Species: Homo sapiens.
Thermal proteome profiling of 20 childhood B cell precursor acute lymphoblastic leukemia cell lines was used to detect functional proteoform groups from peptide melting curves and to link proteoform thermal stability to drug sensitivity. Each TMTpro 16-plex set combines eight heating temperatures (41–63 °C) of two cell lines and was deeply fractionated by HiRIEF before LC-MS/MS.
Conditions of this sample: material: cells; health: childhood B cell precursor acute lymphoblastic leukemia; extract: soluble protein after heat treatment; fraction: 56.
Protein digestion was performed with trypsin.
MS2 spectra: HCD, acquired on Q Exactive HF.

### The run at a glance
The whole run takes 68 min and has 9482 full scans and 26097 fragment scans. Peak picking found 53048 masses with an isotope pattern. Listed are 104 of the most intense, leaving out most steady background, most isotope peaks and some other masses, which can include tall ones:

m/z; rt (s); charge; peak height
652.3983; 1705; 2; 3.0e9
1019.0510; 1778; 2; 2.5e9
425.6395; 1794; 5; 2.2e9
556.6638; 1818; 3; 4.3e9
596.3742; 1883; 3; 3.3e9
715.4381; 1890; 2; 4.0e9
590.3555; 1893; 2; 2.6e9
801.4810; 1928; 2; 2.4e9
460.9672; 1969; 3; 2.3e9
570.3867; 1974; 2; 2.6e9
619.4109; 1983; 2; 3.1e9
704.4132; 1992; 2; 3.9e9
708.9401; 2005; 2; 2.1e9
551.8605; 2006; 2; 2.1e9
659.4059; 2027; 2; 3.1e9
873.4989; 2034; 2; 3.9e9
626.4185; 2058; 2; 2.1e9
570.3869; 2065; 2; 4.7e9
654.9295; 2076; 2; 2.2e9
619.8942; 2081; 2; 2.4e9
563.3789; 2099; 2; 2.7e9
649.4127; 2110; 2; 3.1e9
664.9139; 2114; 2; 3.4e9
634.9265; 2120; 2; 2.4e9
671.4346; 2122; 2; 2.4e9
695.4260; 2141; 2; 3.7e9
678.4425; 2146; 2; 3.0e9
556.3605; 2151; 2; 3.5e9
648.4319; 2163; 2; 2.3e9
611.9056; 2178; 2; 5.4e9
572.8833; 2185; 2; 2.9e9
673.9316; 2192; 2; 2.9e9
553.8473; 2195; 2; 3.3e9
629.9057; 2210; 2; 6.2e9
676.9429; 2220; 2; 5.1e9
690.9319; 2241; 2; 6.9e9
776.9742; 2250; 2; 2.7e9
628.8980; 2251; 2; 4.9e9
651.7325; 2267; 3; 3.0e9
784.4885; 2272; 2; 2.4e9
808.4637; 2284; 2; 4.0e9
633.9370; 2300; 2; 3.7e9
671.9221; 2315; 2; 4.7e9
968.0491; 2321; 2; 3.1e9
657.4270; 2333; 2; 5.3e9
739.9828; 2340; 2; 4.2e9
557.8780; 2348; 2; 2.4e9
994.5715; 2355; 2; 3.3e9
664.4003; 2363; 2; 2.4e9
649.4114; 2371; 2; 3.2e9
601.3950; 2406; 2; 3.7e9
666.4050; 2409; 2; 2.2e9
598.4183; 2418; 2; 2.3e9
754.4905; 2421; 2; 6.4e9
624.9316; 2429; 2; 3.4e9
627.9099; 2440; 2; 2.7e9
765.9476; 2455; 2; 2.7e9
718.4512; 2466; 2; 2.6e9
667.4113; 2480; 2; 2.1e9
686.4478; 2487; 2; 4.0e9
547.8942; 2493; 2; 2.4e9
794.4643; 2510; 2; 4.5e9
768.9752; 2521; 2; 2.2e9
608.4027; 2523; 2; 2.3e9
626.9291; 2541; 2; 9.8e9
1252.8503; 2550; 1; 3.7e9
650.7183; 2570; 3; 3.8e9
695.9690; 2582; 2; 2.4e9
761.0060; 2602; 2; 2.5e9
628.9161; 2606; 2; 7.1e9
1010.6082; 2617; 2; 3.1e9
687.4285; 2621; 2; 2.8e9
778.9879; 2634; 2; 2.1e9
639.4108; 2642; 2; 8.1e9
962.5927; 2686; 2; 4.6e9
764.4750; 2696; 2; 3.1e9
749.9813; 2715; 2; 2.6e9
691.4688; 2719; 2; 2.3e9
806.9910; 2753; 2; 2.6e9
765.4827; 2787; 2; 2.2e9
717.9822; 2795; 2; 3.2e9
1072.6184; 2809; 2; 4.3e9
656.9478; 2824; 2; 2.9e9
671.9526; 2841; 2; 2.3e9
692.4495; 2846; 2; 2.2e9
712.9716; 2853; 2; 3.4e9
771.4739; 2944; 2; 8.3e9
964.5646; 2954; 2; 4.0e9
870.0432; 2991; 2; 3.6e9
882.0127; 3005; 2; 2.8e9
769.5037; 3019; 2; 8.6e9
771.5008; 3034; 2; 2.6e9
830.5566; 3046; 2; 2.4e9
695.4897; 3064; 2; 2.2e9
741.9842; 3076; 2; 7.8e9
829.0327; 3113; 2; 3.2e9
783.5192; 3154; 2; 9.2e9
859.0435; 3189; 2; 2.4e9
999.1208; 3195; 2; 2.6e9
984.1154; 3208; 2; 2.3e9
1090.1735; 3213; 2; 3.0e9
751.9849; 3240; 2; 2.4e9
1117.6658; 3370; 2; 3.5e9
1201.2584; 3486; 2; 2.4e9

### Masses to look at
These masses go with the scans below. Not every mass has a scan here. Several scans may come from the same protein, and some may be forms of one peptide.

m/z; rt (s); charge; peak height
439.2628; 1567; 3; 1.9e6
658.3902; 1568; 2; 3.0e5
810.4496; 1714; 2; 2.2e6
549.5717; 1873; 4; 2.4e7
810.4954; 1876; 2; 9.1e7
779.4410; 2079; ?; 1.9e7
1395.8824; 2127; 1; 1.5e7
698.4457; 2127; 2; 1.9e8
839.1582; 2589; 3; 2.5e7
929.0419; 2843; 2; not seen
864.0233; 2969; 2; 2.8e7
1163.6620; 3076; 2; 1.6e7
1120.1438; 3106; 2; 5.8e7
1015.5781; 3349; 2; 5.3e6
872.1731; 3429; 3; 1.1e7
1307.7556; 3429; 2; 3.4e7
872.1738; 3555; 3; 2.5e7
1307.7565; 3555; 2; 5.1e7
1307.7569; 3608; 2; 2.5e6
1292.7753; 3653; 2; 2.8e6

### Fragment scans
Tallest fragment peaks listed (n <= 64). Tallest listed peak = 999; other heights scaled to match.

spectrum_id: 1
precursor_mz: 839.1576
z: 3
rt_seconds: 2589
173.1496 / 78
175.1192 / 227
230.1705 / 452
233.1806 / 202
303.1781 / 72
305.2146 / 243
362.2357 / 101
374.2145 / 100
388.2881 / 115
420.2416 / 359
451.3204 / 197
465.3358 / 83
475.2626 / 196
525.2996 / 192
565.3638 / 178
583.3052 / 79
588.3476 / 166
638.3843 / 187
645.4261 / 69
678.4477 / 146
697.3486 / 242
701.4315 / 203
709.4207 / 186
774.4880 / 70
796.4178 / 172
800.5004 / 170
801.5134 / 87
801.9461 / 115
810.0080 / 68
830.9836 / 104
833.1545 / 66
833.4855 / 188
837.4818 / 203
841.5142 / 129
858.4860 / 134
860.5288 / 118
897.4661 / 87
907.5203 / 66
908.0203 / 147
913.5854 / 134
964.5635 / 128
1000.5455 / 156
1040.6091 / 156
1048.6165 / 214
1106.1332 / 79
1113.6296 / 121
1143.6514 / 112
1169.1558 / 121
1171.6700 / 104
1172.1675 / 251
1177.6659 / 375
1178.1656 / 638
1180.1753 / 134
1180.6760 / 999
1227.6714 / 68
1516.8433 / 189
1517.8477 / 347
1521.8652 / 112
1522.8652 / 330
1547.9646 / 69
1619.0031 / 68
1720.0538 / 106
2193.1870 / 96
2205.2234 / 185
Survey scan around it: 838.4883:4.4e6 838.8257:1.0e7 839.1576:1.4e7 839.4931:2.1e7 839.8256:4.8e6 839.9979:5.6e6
Peptide call: (tmtpro)-DYNVTAN(deam)SK(tmtpro)LVIITAGAR
Assignment confidence: high
What each peak is: y1 at 175.12 | y3 at 303.18 | tag ion at 305.21 | y4 at 374.21 | b1 at 420.24 | y5 at 475.26 | b2 at 583.31 | y6 at 588.35 | b3 at 697.35 | y7 at 701.43 | y12++ at 774.49 | b4 at 796.42 | y8 at 800.50 | b9++ at 801.95 | y13++ at 810.01 | precursor-H2O+++ at 833.15 | precursor-NH3+++ at 833.49 | b10++ at 858.49 | y14++ at 860.53 | b5 at 897.47 | b11++ at 908.02 | y9 at 913.59 | b12++ at 964.56 | y17++ at 1048.62 | y12 at 1547.96 | y13 at 1619.00 | y14 at 1720.05

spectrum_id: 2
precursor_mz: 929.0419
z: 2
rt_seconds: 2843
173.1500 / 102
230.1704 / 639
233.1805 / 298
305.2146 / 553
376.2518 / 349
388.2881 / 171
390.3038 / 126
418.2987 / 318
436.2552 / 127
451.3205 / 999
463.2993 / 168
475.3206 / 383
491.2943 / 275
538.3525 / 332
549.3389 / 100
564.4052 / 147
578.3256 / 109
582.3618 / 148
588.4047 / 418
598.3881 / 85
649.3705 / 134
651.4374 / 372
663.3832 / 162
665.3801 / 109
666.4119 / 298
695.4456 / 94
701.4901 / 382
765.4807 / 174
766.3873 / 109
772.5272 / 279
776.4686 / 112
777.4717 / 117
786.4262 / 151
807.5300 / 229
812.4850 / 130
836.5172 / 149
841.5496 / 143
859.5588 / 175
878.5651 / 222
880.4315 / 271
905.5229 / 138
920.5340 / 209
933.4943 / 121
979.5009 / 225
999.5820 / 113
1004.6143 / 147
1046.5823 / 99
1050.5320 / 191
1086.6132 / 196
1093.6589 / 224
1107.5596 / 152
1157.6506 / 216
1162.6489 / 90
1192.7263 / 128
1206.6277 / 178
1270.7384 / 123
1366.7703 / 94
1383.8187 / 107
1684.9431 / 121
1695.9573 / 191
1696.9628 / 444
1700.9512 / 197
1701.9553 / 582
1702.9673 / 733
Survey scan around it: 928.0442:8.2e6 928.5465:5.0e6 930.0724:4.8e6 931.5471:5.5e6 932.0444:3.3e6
Peptide call: (tmtpro)-WSGMNVAGVSLK(tmtpro)
Assignment confidence: high
What each peak is: tag ion at 305.21 | y1 at 451.32 | a1 at 463.30 | b1 at 491.29 | y2 at 564.41 | b2 at 578.33 | y3 at 651.44 | b4 at 766.39 | y5 at 807.53 | y6 at 878.57 | b5 at 880.43 | b6 at 979.50 | b7 at 1050.53 | b8 at 1107.56 | b9 at 1206.63 | y11 at 1366.77

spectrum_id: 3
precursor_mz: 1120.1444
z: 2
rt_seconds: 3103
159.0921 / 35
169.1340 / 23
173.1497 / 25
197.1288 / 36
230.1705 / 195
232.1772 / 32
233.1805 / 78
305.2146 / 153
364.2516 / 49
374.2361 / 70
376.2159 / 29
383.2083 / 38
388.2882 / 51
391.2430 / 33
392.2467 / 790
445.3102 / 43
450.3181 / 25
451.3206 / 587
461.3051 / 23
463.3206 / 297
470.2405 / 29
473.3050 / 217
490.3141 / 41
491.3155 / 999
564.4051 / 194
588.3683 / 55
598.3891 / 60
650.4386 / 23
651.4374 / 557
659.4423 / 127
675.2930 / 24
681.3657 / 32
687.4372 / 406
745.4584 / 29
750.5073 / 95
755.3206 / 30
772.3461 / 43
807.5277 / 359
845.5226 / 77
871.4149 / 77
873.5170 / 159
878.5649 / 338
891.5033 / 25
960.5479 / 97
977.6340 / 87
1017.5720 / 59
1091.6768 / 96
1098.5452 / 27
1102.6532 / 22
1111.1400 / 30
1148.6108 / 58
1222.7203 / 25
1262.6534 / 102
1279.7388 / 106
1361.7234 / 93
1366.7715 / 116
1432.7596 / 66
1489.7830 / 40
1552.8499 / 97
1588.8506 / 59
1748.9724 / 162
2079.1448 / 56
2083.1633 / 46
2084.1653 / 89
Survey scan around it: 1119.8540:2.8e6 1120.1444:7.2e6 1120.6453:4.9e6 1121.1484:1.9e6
Relative to scan 2, the neutral mass is about 382.20 Da heavier. Recurring here: that scan's y1, y2, y3, y5, y6 and y11. Shifted by that mass: that scan's b1 to 873.52 (b5 here), b2 to 960.55 (b6 here), b4 to 1148.61 (b8 here), b5 to 1262.65 (b9 here), b6 to 1361.72 (b10 here).
Peptide call: (tmtpro)-SVPVWSGMNVAGVSLK(tmtpro)
Assignment confidence: very high
What each peak is: immonium W at 159.09 | int VP-CO at 169.13 | int VP at 197.13 | tag ion at 305.21 | a1 at 364.25 | int PVW at 383.21 | b1 at 392.25 | y1 at 451.32 | a2 at 463.32 | int PVWS at 470.24 | b2-H2O at 473.31 | b2 at 491.32 | y2 at 564.41 | b3 at 588.37 | y3 at 651.44 | a4 at 659.44 | b4 at 687.44 | y4 at 750.51 | y5 at 807.53 | a5 at 845.52 | b5 at 873.52 | y6 at 878.56 | b6 at 960.55 | y7 at 977.63 | b7 at 1017.57 | y8 at 1091.68 | precursor-H2O++ at 1111.14 | b8 at 1148.61 | y9 at 1222.72 | b9 at 1262.65 | y10 at 1279.74 | b10 at 1361.72 | y11 at 1366.77 | b11 at 1432.76 | b12 at 1489.78 | y12 at 1552.85 | b13 at 1588.85 | y14 at 1748.97

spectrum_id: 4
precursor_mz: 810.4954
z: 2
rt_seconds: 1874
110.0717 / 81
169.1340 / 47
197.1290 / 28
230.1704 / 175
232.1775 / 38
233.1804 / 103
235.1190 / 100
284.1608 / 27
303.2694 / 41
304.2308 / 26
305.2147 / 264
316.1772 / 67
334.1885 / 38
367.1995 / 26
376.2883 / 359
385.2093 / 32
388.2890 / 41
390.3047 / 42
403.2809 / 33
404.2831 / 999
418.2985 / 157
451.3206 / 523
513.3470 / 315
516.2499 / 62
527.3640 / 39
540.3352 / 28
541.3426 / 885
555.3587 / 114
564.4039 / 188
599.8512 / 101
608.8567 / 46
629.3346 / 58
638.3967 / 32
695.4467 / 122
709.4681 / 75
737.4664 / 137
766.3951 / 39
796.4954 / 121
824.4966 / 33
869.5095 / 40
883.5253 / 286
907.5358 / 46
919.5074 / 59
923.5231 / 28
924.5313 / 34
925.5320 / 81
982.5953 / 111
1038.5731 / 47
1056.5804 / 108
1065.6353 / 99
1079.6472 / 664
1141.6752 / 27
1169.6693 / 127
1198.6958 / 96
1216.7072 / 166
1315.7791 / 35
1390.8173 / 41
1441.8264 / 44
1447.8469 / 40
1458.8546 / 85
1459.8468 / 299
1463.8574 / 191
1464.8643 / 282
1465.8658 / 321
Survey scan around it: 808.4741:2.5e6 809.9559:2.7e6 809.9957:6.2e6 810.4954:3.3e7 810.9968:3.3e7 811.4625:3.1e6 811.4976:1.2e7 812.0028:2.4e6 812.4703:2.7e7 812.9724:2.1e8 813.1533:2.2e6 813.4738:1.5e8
Peptide call: (tmtpro)-VHPVSTMIK(tmtpro)
Assignment confidence: very high
What each peak is: immonium H at 110.07 | int PV-CO at 169.13 | int PV at 197.13 | int HP at 235.12 | int PVS at 284.16 | tag ion at 305.21 | int HPV at 334.19 | a1 at 376.29 | int PVST at 385.21 | b1 at 404.28 | y1 at 451.32 | a2 at 513.35 | int PVSTM at 516.25 | b2 at 541.34 | y2 at 564.40 | y8-H2O++ at 599.85 | y8++ at 608.86 | int PVSTMI at 629.33 | b3 at 638.40 | y3 at 695.45 | a4 at 709.47 | b4 at 737.47 | y4 at 796.50 | b5 at 824.50 | y5 at 883.53 | b6-H2O at 907.54 | y6 at 982.60 | b7-H2O at 1038.57 | b7 at 1056.58 | y7 at 1079.65 | a8 at 1141.68 | b8 at 1169.67 | y8-H2O at 1198.70 | y8 at 1216.71

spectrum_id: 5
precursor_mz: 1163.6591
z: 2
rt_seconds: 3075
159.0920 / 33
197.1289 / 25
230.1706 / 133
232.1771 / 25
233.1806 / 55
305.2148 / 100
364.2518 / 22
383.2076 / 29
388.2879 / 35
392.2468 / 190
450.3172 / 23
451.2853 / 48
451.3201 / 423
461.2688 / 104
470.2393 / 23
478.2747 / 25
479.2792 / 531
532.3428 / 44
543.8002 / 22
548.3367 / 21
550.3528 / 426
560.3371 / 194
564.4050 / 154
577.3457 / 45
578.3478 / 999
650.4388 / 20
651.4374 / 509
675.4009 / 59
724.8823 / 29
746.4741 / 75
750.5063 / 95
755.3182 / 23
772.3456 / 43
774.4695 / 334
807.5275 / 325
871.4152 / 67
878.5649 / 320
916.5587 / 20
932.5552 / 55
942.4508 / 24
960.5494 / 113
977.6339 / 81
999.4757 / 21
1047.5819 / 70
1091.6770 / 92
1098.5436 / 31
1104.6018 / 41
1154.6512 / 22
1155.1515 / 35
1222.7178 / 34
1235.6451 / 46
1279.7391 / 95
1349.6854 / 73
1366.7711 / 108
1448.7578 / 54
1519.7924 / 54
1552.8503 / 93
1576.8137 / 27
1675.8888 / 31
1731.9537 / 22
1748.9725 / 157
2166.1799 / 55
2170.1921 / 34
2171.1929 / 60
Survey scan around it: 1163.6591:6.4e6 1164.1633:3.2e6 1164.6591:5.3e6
Compared with scan 3, the neutral mass is about 87.03 Da heavier. The peaks in common include scan 3's y6, y7, y8, y9, y10, y11, y12 and y14. Moved by the same mass: scan 3's b2 to 578.35 (b3 here), b3 to 675.40 (b4 here), b4 to 774.47 (b5 here), b5 to 960.55 (b6 here), b6 to 1047.58 (b7 here).
Peptide call: (tmtpro)-SSVPVWSGMNVAGVSLK(tmtpro)
Assignment confidence: very high
What each peak is: immonium W at 159.09 | int VP at 197.13 | tag ion at 305.21 | a1 at 364.25 | int PVW at 383.21 | b1 at 392.25 | a2 at 451.29 | y1 at 451.32 | b2-H2O at 461.27 | int PVWS at 470.24 | b2 at 479.28 | a3 at 550.35 | b3-H2O at 560.34 | y2 at 564.41 | b3 at 578.35 | y3 at 651.44 | b4 at 675.40 | a5 at 746.47 | y4 at 750.51 | b5 at 774.47 | y5 at 807.53 | y6 at 878.56 | a6 at 932.56 | b6 at 960.55 | y7 at 977.63 | b7 at 1047.58 | y8 at 1091.68 | b8 at 1104.60 | precursor-H2O++ at 1154.65 | precursor-NH3++ at 1155.15 | y9 at 1222.72 | b9 at 1235.65 | y10 at 1279.74 | b10 at 1349.69 | y11 at 1366.77 | b11 at 1448.76 | b12 at 1519.79 | y12 at 1552.85 | b13 at 1576.81 | b14 at 1675.89 | y14-NH3 at 1731.95 | y14 at 1748.97

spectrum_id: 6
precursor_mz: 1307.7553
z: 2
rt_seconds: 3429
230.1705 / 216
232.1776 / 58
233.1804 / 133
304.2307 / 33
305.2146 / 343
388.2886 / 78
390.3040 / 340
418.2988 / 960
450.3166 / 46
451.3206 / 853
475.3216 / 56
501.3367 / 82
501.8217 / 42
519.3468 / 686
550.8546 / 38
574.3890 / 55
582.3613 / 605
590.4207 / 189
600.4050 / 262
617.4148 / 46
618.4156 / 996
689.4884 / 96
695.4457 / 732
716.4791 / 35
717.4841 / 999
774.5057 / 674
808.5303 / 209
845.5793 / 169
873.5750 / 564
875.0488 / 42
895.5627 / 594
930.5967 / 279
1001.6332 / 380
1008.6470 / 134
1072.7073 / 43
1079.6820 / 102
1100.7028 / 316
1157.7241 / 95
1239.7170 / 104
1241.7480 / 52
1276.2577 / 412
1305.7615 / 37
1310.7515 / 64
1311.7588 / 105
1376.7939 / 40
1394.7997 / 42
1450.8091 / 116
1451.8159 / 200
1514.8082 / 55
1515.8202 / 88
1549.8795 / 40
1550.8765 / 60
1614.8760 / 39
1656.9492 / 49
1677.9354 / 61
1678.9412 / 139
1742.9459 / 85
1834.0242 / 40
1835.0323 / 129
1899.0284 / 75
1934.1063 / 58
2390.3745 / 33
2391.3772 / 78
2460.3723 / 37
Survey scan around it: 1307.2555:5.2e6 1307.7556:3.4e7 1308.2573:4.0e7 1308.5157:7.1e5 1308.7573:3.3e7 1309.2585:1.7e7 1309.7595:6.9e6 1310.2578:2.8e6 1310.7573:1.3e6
Peptide call: (tmtpro)-ITVVGVGAVGM(ox)AC(cam)AISILMK(tmtpro)
Assignment confidence: very high
What each peak is: tag ion at 305.21 | a1 at 390.30 | b1 at 418.30 | y1 at 451.32 | b2-H2O at 501.34 | b2 at 519.35 | y2 at 582.36 | a3 at 590.42 | b3-H2O at 600.41 | b3 at 618.42 | a4 at 689.49 | y3 at 695.45 | b4 at 717.48 | b5 at 774.51 | y4 at 808.53 | a6 at 845.58 | b6 at 873.58 | y5 at 895.56 | b7 at 930.60 | b8 at 1001.63 | y6 at 1008.65 | a9 at 1072.71 | y7 at 1079.68 | b9 at 1100.70 | b10 at 1157.72 | y8 at 1239.72 | y9 at 1310.75 | y11-CH4SO at 1450.81 | y11-CH4SO isotope at 1451.82 | y11 at 1514.81 | y11 isotope at 1515.82 | y12-CH4SO at 1549.88 | y12-CH4SO isotope at 1550.88 | y14-CH4SO at 1677.94 | y16-CH4SO at 1834.02

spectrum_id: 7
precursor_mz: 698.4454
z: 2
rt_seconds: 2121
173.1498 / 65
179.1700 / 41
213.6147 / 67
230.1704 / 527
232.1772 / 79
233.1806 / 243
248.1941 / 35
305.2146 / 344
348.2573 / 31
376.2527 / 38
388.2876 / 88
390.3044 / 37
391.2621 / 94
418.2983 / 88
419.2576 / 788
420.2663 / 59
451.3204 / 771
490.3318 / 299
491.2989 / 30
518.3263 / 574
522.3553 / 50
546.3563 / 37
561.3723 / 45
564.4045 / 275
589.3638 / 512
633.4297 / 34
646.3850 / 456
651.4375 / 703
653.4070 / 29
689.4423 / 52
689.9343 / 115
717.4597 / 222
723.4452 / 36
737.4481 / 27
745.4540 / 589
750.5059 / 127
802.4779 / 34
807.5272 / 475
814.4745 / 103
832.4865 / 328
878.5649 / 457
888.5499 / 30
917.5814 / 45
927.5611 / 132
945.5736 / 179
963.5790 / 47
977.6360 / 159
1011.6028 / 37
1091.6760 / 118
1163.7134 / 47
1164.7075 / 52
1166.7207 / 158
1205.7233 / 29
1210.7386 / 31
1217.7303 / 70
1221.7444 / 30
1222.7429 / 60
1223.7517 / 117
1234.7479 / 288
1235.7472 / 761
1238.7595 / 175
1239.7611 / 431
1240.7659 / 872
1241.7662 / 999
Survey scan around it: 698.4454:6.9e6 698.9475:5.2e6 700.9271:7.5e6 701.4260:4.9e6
Relative to scan 2, this peptide measures about 461.19 Da lighter. Recurring here: that scan's y1, y2, y3, y5 and y6.
Peptide call: (tmtpro)-NVAGVSLK(tmtpro)
Assignment confidence: very high
What each peak is: tag ion at 305.21 | a1 at 391.26 | b1 at 419.26 | y1 at 451.32 | a2 at 490.33 | b2 at 518.33 | a3 at 561.37 | y2 at 564.40 | b3 at 589.36 | y3-H2O at 633.43 | b4 at 646.39 | y3 at 651.44 | precursor-H2O++ at 689.44 | precursor-NH3++ at 689.93 | a5 at 717.46 | b5 at 745.45 | y4 at 750.51 | y5 at 807.53 | b6-H2O at 814.47 | b6 at 832.49 | y6 at 878.56 | a7 at 917.58 | b7-H2O at 927.56 | b7 at 945.57 | y7 at 977.64

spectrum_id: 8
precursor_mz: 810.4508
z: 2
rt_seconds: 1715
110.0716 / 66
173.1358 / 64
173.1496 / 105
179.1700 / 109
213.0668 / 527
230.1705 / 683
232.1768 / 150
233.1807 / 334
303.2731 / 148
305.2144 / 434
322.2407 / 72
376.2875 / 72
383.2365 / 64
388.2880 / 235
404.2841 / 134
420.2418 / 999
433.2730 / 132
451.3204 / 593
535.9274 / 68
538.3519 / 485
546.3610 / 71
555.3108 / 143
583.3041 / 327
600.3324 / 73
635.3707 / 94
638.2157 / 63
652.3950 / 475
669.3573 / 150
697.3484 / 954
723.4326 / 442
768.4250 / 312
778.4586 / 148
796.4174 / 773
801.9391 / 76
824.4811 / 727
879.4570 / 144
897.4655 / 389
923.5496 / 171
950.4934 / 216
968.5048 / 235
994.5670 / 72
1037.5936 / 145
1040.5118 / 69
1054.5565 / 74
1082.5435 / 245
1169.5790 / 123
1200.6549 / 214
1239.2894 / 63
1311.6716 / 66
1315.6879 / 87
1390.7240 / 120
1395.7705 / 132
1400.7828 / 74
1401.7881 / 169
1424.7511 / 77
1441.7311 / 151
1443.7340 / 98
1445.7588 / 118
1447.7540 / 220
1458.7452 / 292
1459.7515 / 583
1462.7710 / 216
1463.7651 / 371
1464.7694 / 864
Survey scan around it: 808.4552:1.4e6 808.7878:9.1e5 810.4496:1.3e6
Compared with scan 1, the neutral mass is about 895.56 Da lighter. Shared peaks include that scan's b1, b2, b3, b4 and b5. Shifted by that mass: scan 1's y12 to 652.40 (y3 here), y13 to 723.43 (y4 here), y14 to 824.48 (y5 here).
Peptide call: (tmtpro)-DYNVTANSK(tmtpro)
Assignment confidence: very high
What each peak is: tag ion at 305.21 | b1 at 420.24 | y1 at 451.32 | y2 at 538.35 | a2 at 555.31 | b2 at 583.30 | y3-NH3 at 635.37 | y3 at 652.40 | a3 at 669.36 | b3 at 697.35 | y4 at 723.43 | a4 at 768.43 | b4 at 796.42 | precursor-NH3++ at 801.94 | y5 at 824.48 | b5-H2O at 879.46 | b5 at 897.47 | y6 at 923.55 | b6-H2O at 950.49 | b6 at 968.50 | y7 at 1037.59 | a7 at 1054.56 | b7 at 1082.54 | b8 at 1169.58 | y8 at 1200.65

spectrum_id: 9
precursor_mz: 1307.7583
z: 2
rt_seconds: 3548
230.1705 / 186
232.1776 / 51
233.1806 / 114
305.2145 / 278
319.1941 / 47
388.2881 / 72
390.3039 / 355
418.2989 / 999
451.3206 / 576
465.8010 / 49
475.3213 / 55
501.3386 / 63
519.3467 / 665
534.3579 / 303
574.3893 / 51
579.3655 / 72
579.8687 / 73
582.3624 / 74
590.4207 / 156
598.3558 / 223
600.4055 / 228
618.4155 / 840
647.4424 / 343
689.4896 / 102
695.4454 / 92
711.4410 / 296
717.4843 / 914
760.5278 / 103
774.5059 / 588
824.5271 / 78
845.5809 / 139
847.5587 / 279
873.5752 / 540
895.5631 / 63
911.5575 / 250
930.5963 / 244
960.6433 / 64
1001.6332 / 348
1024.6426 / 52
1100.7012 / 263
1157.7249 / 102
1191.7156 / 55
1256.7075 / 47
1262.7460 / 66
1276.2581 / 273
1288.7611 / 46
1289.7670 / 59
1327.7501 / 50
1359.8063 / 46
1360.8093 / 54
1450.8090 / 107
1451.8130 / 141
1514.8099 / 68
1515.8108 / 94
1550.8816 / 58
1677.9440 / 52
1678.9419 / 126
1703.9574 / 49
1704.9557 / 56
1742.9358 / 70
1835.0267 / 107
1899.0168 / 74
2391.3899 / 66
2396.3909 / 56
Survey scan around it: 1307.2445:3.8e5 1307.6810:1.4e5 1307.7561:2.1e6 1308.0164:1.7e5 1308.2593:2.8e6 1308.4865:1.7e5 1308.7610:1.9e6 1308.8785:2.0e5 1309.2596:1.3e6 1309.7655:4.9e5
Same precursor as scan 6, but 2 min later. A modification may sit on another residue here, which would move the fragments between the two sites. Shared peaks include that scan's b5, b6, b7, b8, b9, b10, y1 and y11.
Peptide call: (tmtpro)-ITVVGVGAVGMAC(cam)AISILM(ox)K(tmtpro)
Assignment confidence: very high
What each peak is: tag ion at 305.21 | a1 at 390.30 | b1 at 418.30 | y1 at 451.32 | b2-H2O at 501.34 | b2 at 519.35 | y2-CH4SO at 534.36 | a3 at 590.42 | y2 at 598.36 | b3-H2O at 600.41 | b3 at 618.42 | y3-CH4SO at 647.44 | a4 at 689.49 | y3 at 711.44 | b4 at 717.48 | y4-CH4SO at 760.53 | b5 at 774.51 | y4 at 824.53 | a6 at 845.58 | y5-CH4SO at 847.56 | b6 at 873.58 | y5 at 911.56 | b7 at 930.60 | y6-CH4SO at 960.64 | b8 at 1001.63 | y6 at 1024.64 | b9 at 1100.70 | b10 at 1157.72 | y8-CH4SO at 1191.72 | y9-CH4SO at 1262.75 | b11 at 1288.76 | b11 isotope at 1289.77 | b12 at 1359.81 | b12 isotope at 1360.81 | y11-CH4SO at 1450.81 | y11-CH4SO isotope at 1451.81 | y11 at 1514.81 | y11 isotope at 1515.81 | y14-CH4SO at 1677.94 | b15 at 1703.96 | b15 isotope at 1704.96

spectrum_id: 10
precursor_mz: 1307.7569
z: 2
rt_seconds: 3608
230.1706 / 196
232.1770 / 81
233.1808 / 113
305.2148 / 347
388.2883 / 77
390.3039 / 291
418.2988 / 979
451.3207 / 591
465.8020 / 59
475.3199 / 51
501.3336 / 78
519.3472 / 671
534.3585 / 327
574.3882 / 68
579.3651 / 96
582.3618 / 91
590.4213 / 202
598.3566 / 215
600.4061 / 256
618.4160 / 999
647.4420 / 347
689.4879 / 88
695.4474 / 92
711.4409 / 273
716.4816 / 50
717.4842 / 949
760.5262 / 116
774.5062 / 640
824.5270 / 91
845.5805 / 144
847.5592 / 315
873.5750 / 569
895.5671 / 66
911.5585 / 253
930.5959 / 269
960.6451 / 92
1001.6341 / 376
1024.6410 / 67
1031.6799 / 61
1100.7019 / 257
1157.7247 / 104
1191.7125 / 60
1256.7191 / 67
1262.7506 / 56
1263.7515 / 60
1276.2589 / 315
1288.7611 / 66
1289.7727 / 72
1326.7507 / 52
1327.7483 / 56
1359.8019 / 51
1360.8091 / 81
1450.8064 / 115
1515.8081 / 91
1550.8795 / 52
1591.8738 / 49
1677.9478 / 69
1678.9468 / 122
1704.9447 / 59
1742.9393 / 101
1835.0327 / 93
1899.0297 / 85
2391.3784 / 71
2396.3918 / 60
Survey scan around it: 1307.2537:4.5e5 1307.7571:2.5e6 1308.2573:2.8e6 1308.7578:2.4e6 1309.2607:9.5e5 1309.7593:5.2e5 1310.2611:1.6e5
The same precursor as scan 9. Shared peaks include that scan's b11, b12, y1, y2, y3, y4, y5 and y6.
Peptide call: (tmtpro)-ITVVGVGAVGMAC(cam)AISILM(ox)K(tmtpro)
Assignment confidence: very high
What each peak is: tag ion at 305.21 | a1 at 390.30 | b1 at 418.30 | y1 at 451.32 | b2-H2O at 501.33 | b2 at 519.35 | y2-CH4SO at 534.36 | a3 at 590.42 | y2 at 598.36 | b3-H2O at 600.41 | b3 at 618.42 | y3-CH4SO at 647.44 | a4 at 689.49 | y3 at 711.44 | b4 at 717.48 | y4-CH4SO at 760.53 | b5 at 774.51 | y4 at 824.53 | a6 at 845.58 | y5-CH4SO at 847.56 | b6 at 873.58 | y5 at 911.56 | b7 at 930.60 | y6-CH4SO at 960.65 | b8 at 1001.63 | y6 at 1024.64 | y7-CH4SO at 1031.68 | b9 at 1100.70 | b10 at 1157.72 | y8-CH4SO at 1191.71 | y9-CH4SO at 1262.75 | y9-CH4SO isotope at 1263.75 | b11 at 1288.76 | b11 isotope at 1289.77 | y9 at 1326.75 | y9 isotope at 1327.75 | b12 at 1359.80 | b12 isotope at 1360.81 | y11-CH4SO at 1450.81 | y14-CH4SO at 1677.95 | y14-CH4SO isotope at 1678.95

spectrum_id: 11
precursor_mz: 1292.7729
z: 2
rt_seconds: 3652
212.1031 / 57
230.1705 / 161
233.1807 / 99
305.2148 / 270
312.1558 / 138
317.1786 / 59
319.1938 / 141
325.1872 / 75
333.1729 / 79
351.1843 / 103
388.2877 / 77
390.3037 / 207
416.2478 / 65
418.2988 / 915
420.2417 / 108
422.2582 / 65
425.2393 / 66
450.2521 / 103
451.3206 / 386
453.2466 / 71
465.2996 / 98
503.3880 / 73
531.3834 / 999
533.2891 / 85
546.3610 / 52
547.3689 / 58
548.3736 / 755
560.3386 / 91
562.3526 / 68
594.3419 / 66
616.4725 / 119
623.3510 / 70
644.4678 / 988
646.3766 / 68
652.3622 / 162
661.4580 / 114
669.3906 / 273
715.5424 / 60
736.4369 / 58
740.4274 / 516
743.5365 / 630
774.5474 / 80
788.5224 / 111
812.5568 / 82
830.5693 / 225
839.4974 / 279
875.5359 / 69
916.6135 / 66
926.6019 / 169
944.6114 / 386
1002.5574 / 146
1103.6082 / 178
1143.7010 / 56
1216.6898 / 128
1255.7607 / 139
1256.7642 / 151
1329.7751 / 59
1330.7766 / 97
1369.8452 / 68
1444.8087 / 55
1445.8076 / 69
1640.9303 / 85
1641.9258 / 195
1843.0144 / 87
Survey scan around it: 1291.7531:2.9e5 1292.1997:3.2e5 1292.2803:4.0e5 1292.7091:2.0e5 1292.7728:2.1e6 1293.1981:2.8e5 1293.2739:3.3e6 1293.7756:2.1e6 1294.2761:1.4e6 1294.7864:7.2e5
Peptide call: (tmtpro)-LLIVSNPVDILTYVAW(diox)K(tmtpro)
Assignment confidence: high
What each peak is: int NP at 212.10 | tag ion at 305.21 | int PVD at 312.16 | a1 at 390.30 | b1 at 418.30 | int PVDI at 425.24 | y1 at 451.32 | a2 at 503.39 | b2 at 531.38 | a3 at 616.47 | b3 at 644.47 | y2-NH3 at 652.36 | y2 at 669.39 | a4 at 715.54 | y3 at 740.43 | b4 at 743.54 | b5-H2O at 812.56 | b5 at 830.57 | y4 at 839.50 | a6 at 916.61 | b6-H2O at 926.60 | b6 at 944.61 | y5 at 1002.56 | y6 at 1103.61 | y7 at 1216.69 | b9 at 1255.76 | b9 isotope at 1256.76 | y8 at 1329.78 | y9 at 1444.81 | y9 isotope at 1445.81 | y11 at 1640.93

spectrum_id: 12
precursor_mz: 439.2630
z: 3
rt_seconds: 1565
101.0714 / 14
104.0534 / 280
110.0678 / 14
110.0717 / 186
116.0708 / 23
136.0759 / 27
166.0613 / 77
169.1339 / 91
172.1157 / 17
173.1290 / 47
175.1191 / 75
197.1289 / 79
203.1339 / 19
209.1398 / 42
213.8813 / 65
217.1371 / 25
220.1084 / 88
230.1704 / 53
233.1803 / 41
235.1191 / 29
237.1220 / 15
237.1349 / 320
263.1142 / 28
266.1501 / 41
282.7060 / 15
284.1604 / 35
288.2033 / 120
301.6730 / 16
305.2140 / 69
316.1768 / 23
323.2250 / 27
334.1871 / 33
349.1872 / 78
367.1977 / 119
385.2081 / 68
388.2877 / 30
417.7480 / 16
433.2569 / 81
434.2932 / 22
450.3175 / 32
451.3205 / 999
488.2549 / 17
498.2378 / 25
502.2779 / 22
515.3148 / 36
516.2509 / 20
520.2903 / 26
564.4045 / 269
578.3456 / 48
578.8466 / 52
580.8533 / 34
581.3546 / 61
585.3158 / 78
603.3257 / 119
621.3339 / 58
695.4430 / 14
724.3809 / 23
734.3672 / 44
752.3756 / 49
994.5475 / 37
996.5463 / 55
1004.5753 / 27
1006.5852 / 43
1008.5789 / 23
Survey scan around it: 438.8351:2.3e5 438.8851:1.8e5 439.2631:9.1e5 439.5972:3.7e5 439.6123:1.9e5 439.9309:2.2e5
Compared with scan 4, this peptide measures about 304.21 Da lighter. Shared peaks include scan 4's y1, y2 and y3. Shifted by that mass: that scan's b2 to 237.13, b3 to 334.19, b4 to 433.26, b5 to 520.29, b7 to 752.38.
Peptide call: VHPVSTMIK(tmtpro)
Assignment confidence: very high
What each peak is: immonium M at 104.05 | b2-H2O++ at 110.07 | immonium H at 110.07 | int PV-CO at 169.13 | int PV at 197.13 | a2 at 209.14 | int HP at 235.12 | b2 at 237.13 | int PVS-H2O at 266.15 | y2++ at 282.71 | int PVS at 284.16 | tag ion at 305.21 | b3-H2O at 316.18 | b3 at 334.19 | int PVST at 385.21 | b4 at 433.26 | y1-NH3 at 434.29 | y1 at 451.32 | b5-H2O at 502.28 | int PVSTM at 516.25 | b5 at 520.29 | y2 at 564.40 | b6-H2O at 603.33 | b6 at 621.33 | y3 at 695.44 | a7 at 724.38 | b7-H2O at 734.37 | b7 at 752.38

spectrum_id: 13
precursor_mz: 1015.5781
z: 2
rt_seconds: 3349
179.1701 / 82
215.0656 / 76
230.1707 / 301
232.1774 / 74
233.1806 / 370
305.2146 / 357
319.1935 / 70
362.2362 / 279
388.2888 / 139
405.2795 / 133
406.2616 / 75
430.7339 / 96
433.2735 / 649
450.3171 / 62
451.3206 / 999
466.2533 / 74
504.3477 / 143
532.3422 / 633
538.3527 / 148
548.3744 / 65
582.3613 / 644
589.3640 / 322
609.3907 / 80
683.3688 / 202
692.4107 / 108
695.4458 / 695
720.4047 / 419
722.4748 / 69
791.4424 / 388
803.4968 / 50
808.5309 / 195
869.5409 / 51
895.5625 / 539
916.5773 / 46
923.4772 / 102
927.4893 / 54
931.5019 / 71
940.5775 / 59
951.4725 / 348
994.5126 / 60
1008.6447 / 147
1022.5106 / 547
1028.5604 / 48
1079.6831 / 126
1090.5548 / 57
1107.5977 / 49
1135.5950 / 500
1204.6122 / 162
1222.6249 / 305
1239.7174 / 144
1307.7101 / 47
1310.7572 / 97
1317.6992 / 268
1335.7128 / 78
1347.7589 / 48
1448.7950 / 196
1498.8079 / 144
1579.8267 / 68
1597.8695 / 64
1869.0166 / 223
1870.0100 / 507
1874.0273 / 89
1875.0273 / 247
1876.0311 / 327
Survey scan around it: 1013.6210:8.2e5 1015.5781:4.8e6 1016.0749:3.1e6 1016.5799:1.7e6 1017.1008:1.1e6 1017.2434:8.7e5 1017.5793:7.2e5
Compared with scan 6, this peptide measures about 584.35 Da lighter. Shared peaks include scan 6's y2, y3, y4, y5, y6, y7, y8 and y9.
Peptide call: (tmtpro)-GAVGMAC(cam)AISILMK(tmtpro)
Assignment confidence: very high
What each peak is: tag ion at 305.21 | b1 at 362.24 | a2 at 405.28 | b2 at 433.27 | y1 at 451.32 | a3 at 504.35 | b3 at 532.34 | y2 at 582.36 | b4 at 589.36 | a5 at 692.41 | y3 at 695.45 | b5 at 720.40 | b6 at 791.44 | y4 at 808.53 | y5 at 895.56 | a7 at 923.48 | b7 at 951.47 | a8 at 994.51 | y6 at 1008.64 | b8 at 1022.51 | y7 at 1079.68 | a9 at 1107.60 | b9 at 1135.60 | b10-H2O at 1204.61 | b10 at 1222.62 | y8 at 1239.72 | a11 at 1307.71 | y9 at 1310.76 | b11-H2O at 1317.70 | b11 at 1335.71 | b12 at 1448.80 | y11 at 1498.81 | b13 at 1579.83 | y12 at 1597.87

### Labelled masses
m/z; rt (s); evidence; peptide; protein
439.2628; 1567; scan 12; VHPVSTMIK(tmtpro); LDHA
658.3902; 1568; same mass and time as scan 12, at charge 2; VHPVSTMIK(tmtpro); LDHA
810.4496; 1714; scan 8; (tmtpro)-DYNVTANSK(tmtpro); LDHA
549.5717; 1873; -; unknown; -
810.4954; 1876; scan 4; (tmtpro)-VHPVSTMIK(tmtpro); LDHA
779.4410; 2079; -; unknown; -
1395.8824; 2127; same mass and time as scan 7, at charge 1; (tmtpro)-NVAGVSLK(tmtpro); LDHA
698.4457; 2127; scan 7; (tmtpro)-NVAGVSLK(tmtpro); LDHA
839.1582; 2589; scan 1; (tmtpro)-DYNVTAN(deam)SK(tmtpro)LVIITAGAR; LDHA
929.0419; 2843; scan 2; (tmtpro)-WSGMNVAGVSLK(tmtpro); LDHA
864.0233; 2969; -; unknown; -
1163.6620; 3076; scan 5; (tmtpro)-SSVPVWSGMNVAGVSLK(tmtpro); LDHA
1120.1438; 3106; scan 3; (tmtpro)-SVPVWSGMNVAGVSLK(tmtpro); LDHA
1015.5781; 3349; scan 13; (tmtpro)-GAVGMAC(cam)AISILMK(tmtpro); LDHA
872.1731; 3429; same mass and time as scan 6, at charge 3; (tmtpro)-ITVVGVGAVGM(ox)AC(cam)AISILMK(tmtpro); LDHA
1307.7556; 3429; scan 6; (tmtpro)-ITVVGVGAVGM(ox)AC(cam)AISILMK(tmtpro); LDHA
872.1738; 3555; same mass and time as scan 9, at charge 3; (tmtpro)-ITVVGVGAVGMAC(cam)AISILM(ox)K(tmtpro); LDHA
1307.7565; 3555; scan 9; (tmtpro)-ITVVGVGAVGMAC(cam)AISILM(ox)K(tmtpro); LDHA
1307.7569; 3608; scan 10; (tmtpro)-ITVVGVGAVGMAC(cam)AISILM(ox)K(tmtpro); LDHA
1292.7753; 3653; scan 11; (tmtpro)-LLIVSNPVDILTYVAW(diox)K(tmtpro); LDHA (or a close relative)

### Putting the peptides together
- Scans 1, 2, 3, 4, 5, 6, 7, 8, 9, 10, 11, 12 and 13: 10 peptides of L-lactate dehydrogenase A chain (LDHA, P00338). These scans cover residues 23-42, 82-99, 133-149, 196-212 and 270-278 of its 332 residues. 1 of the peptides could also come from a close relative.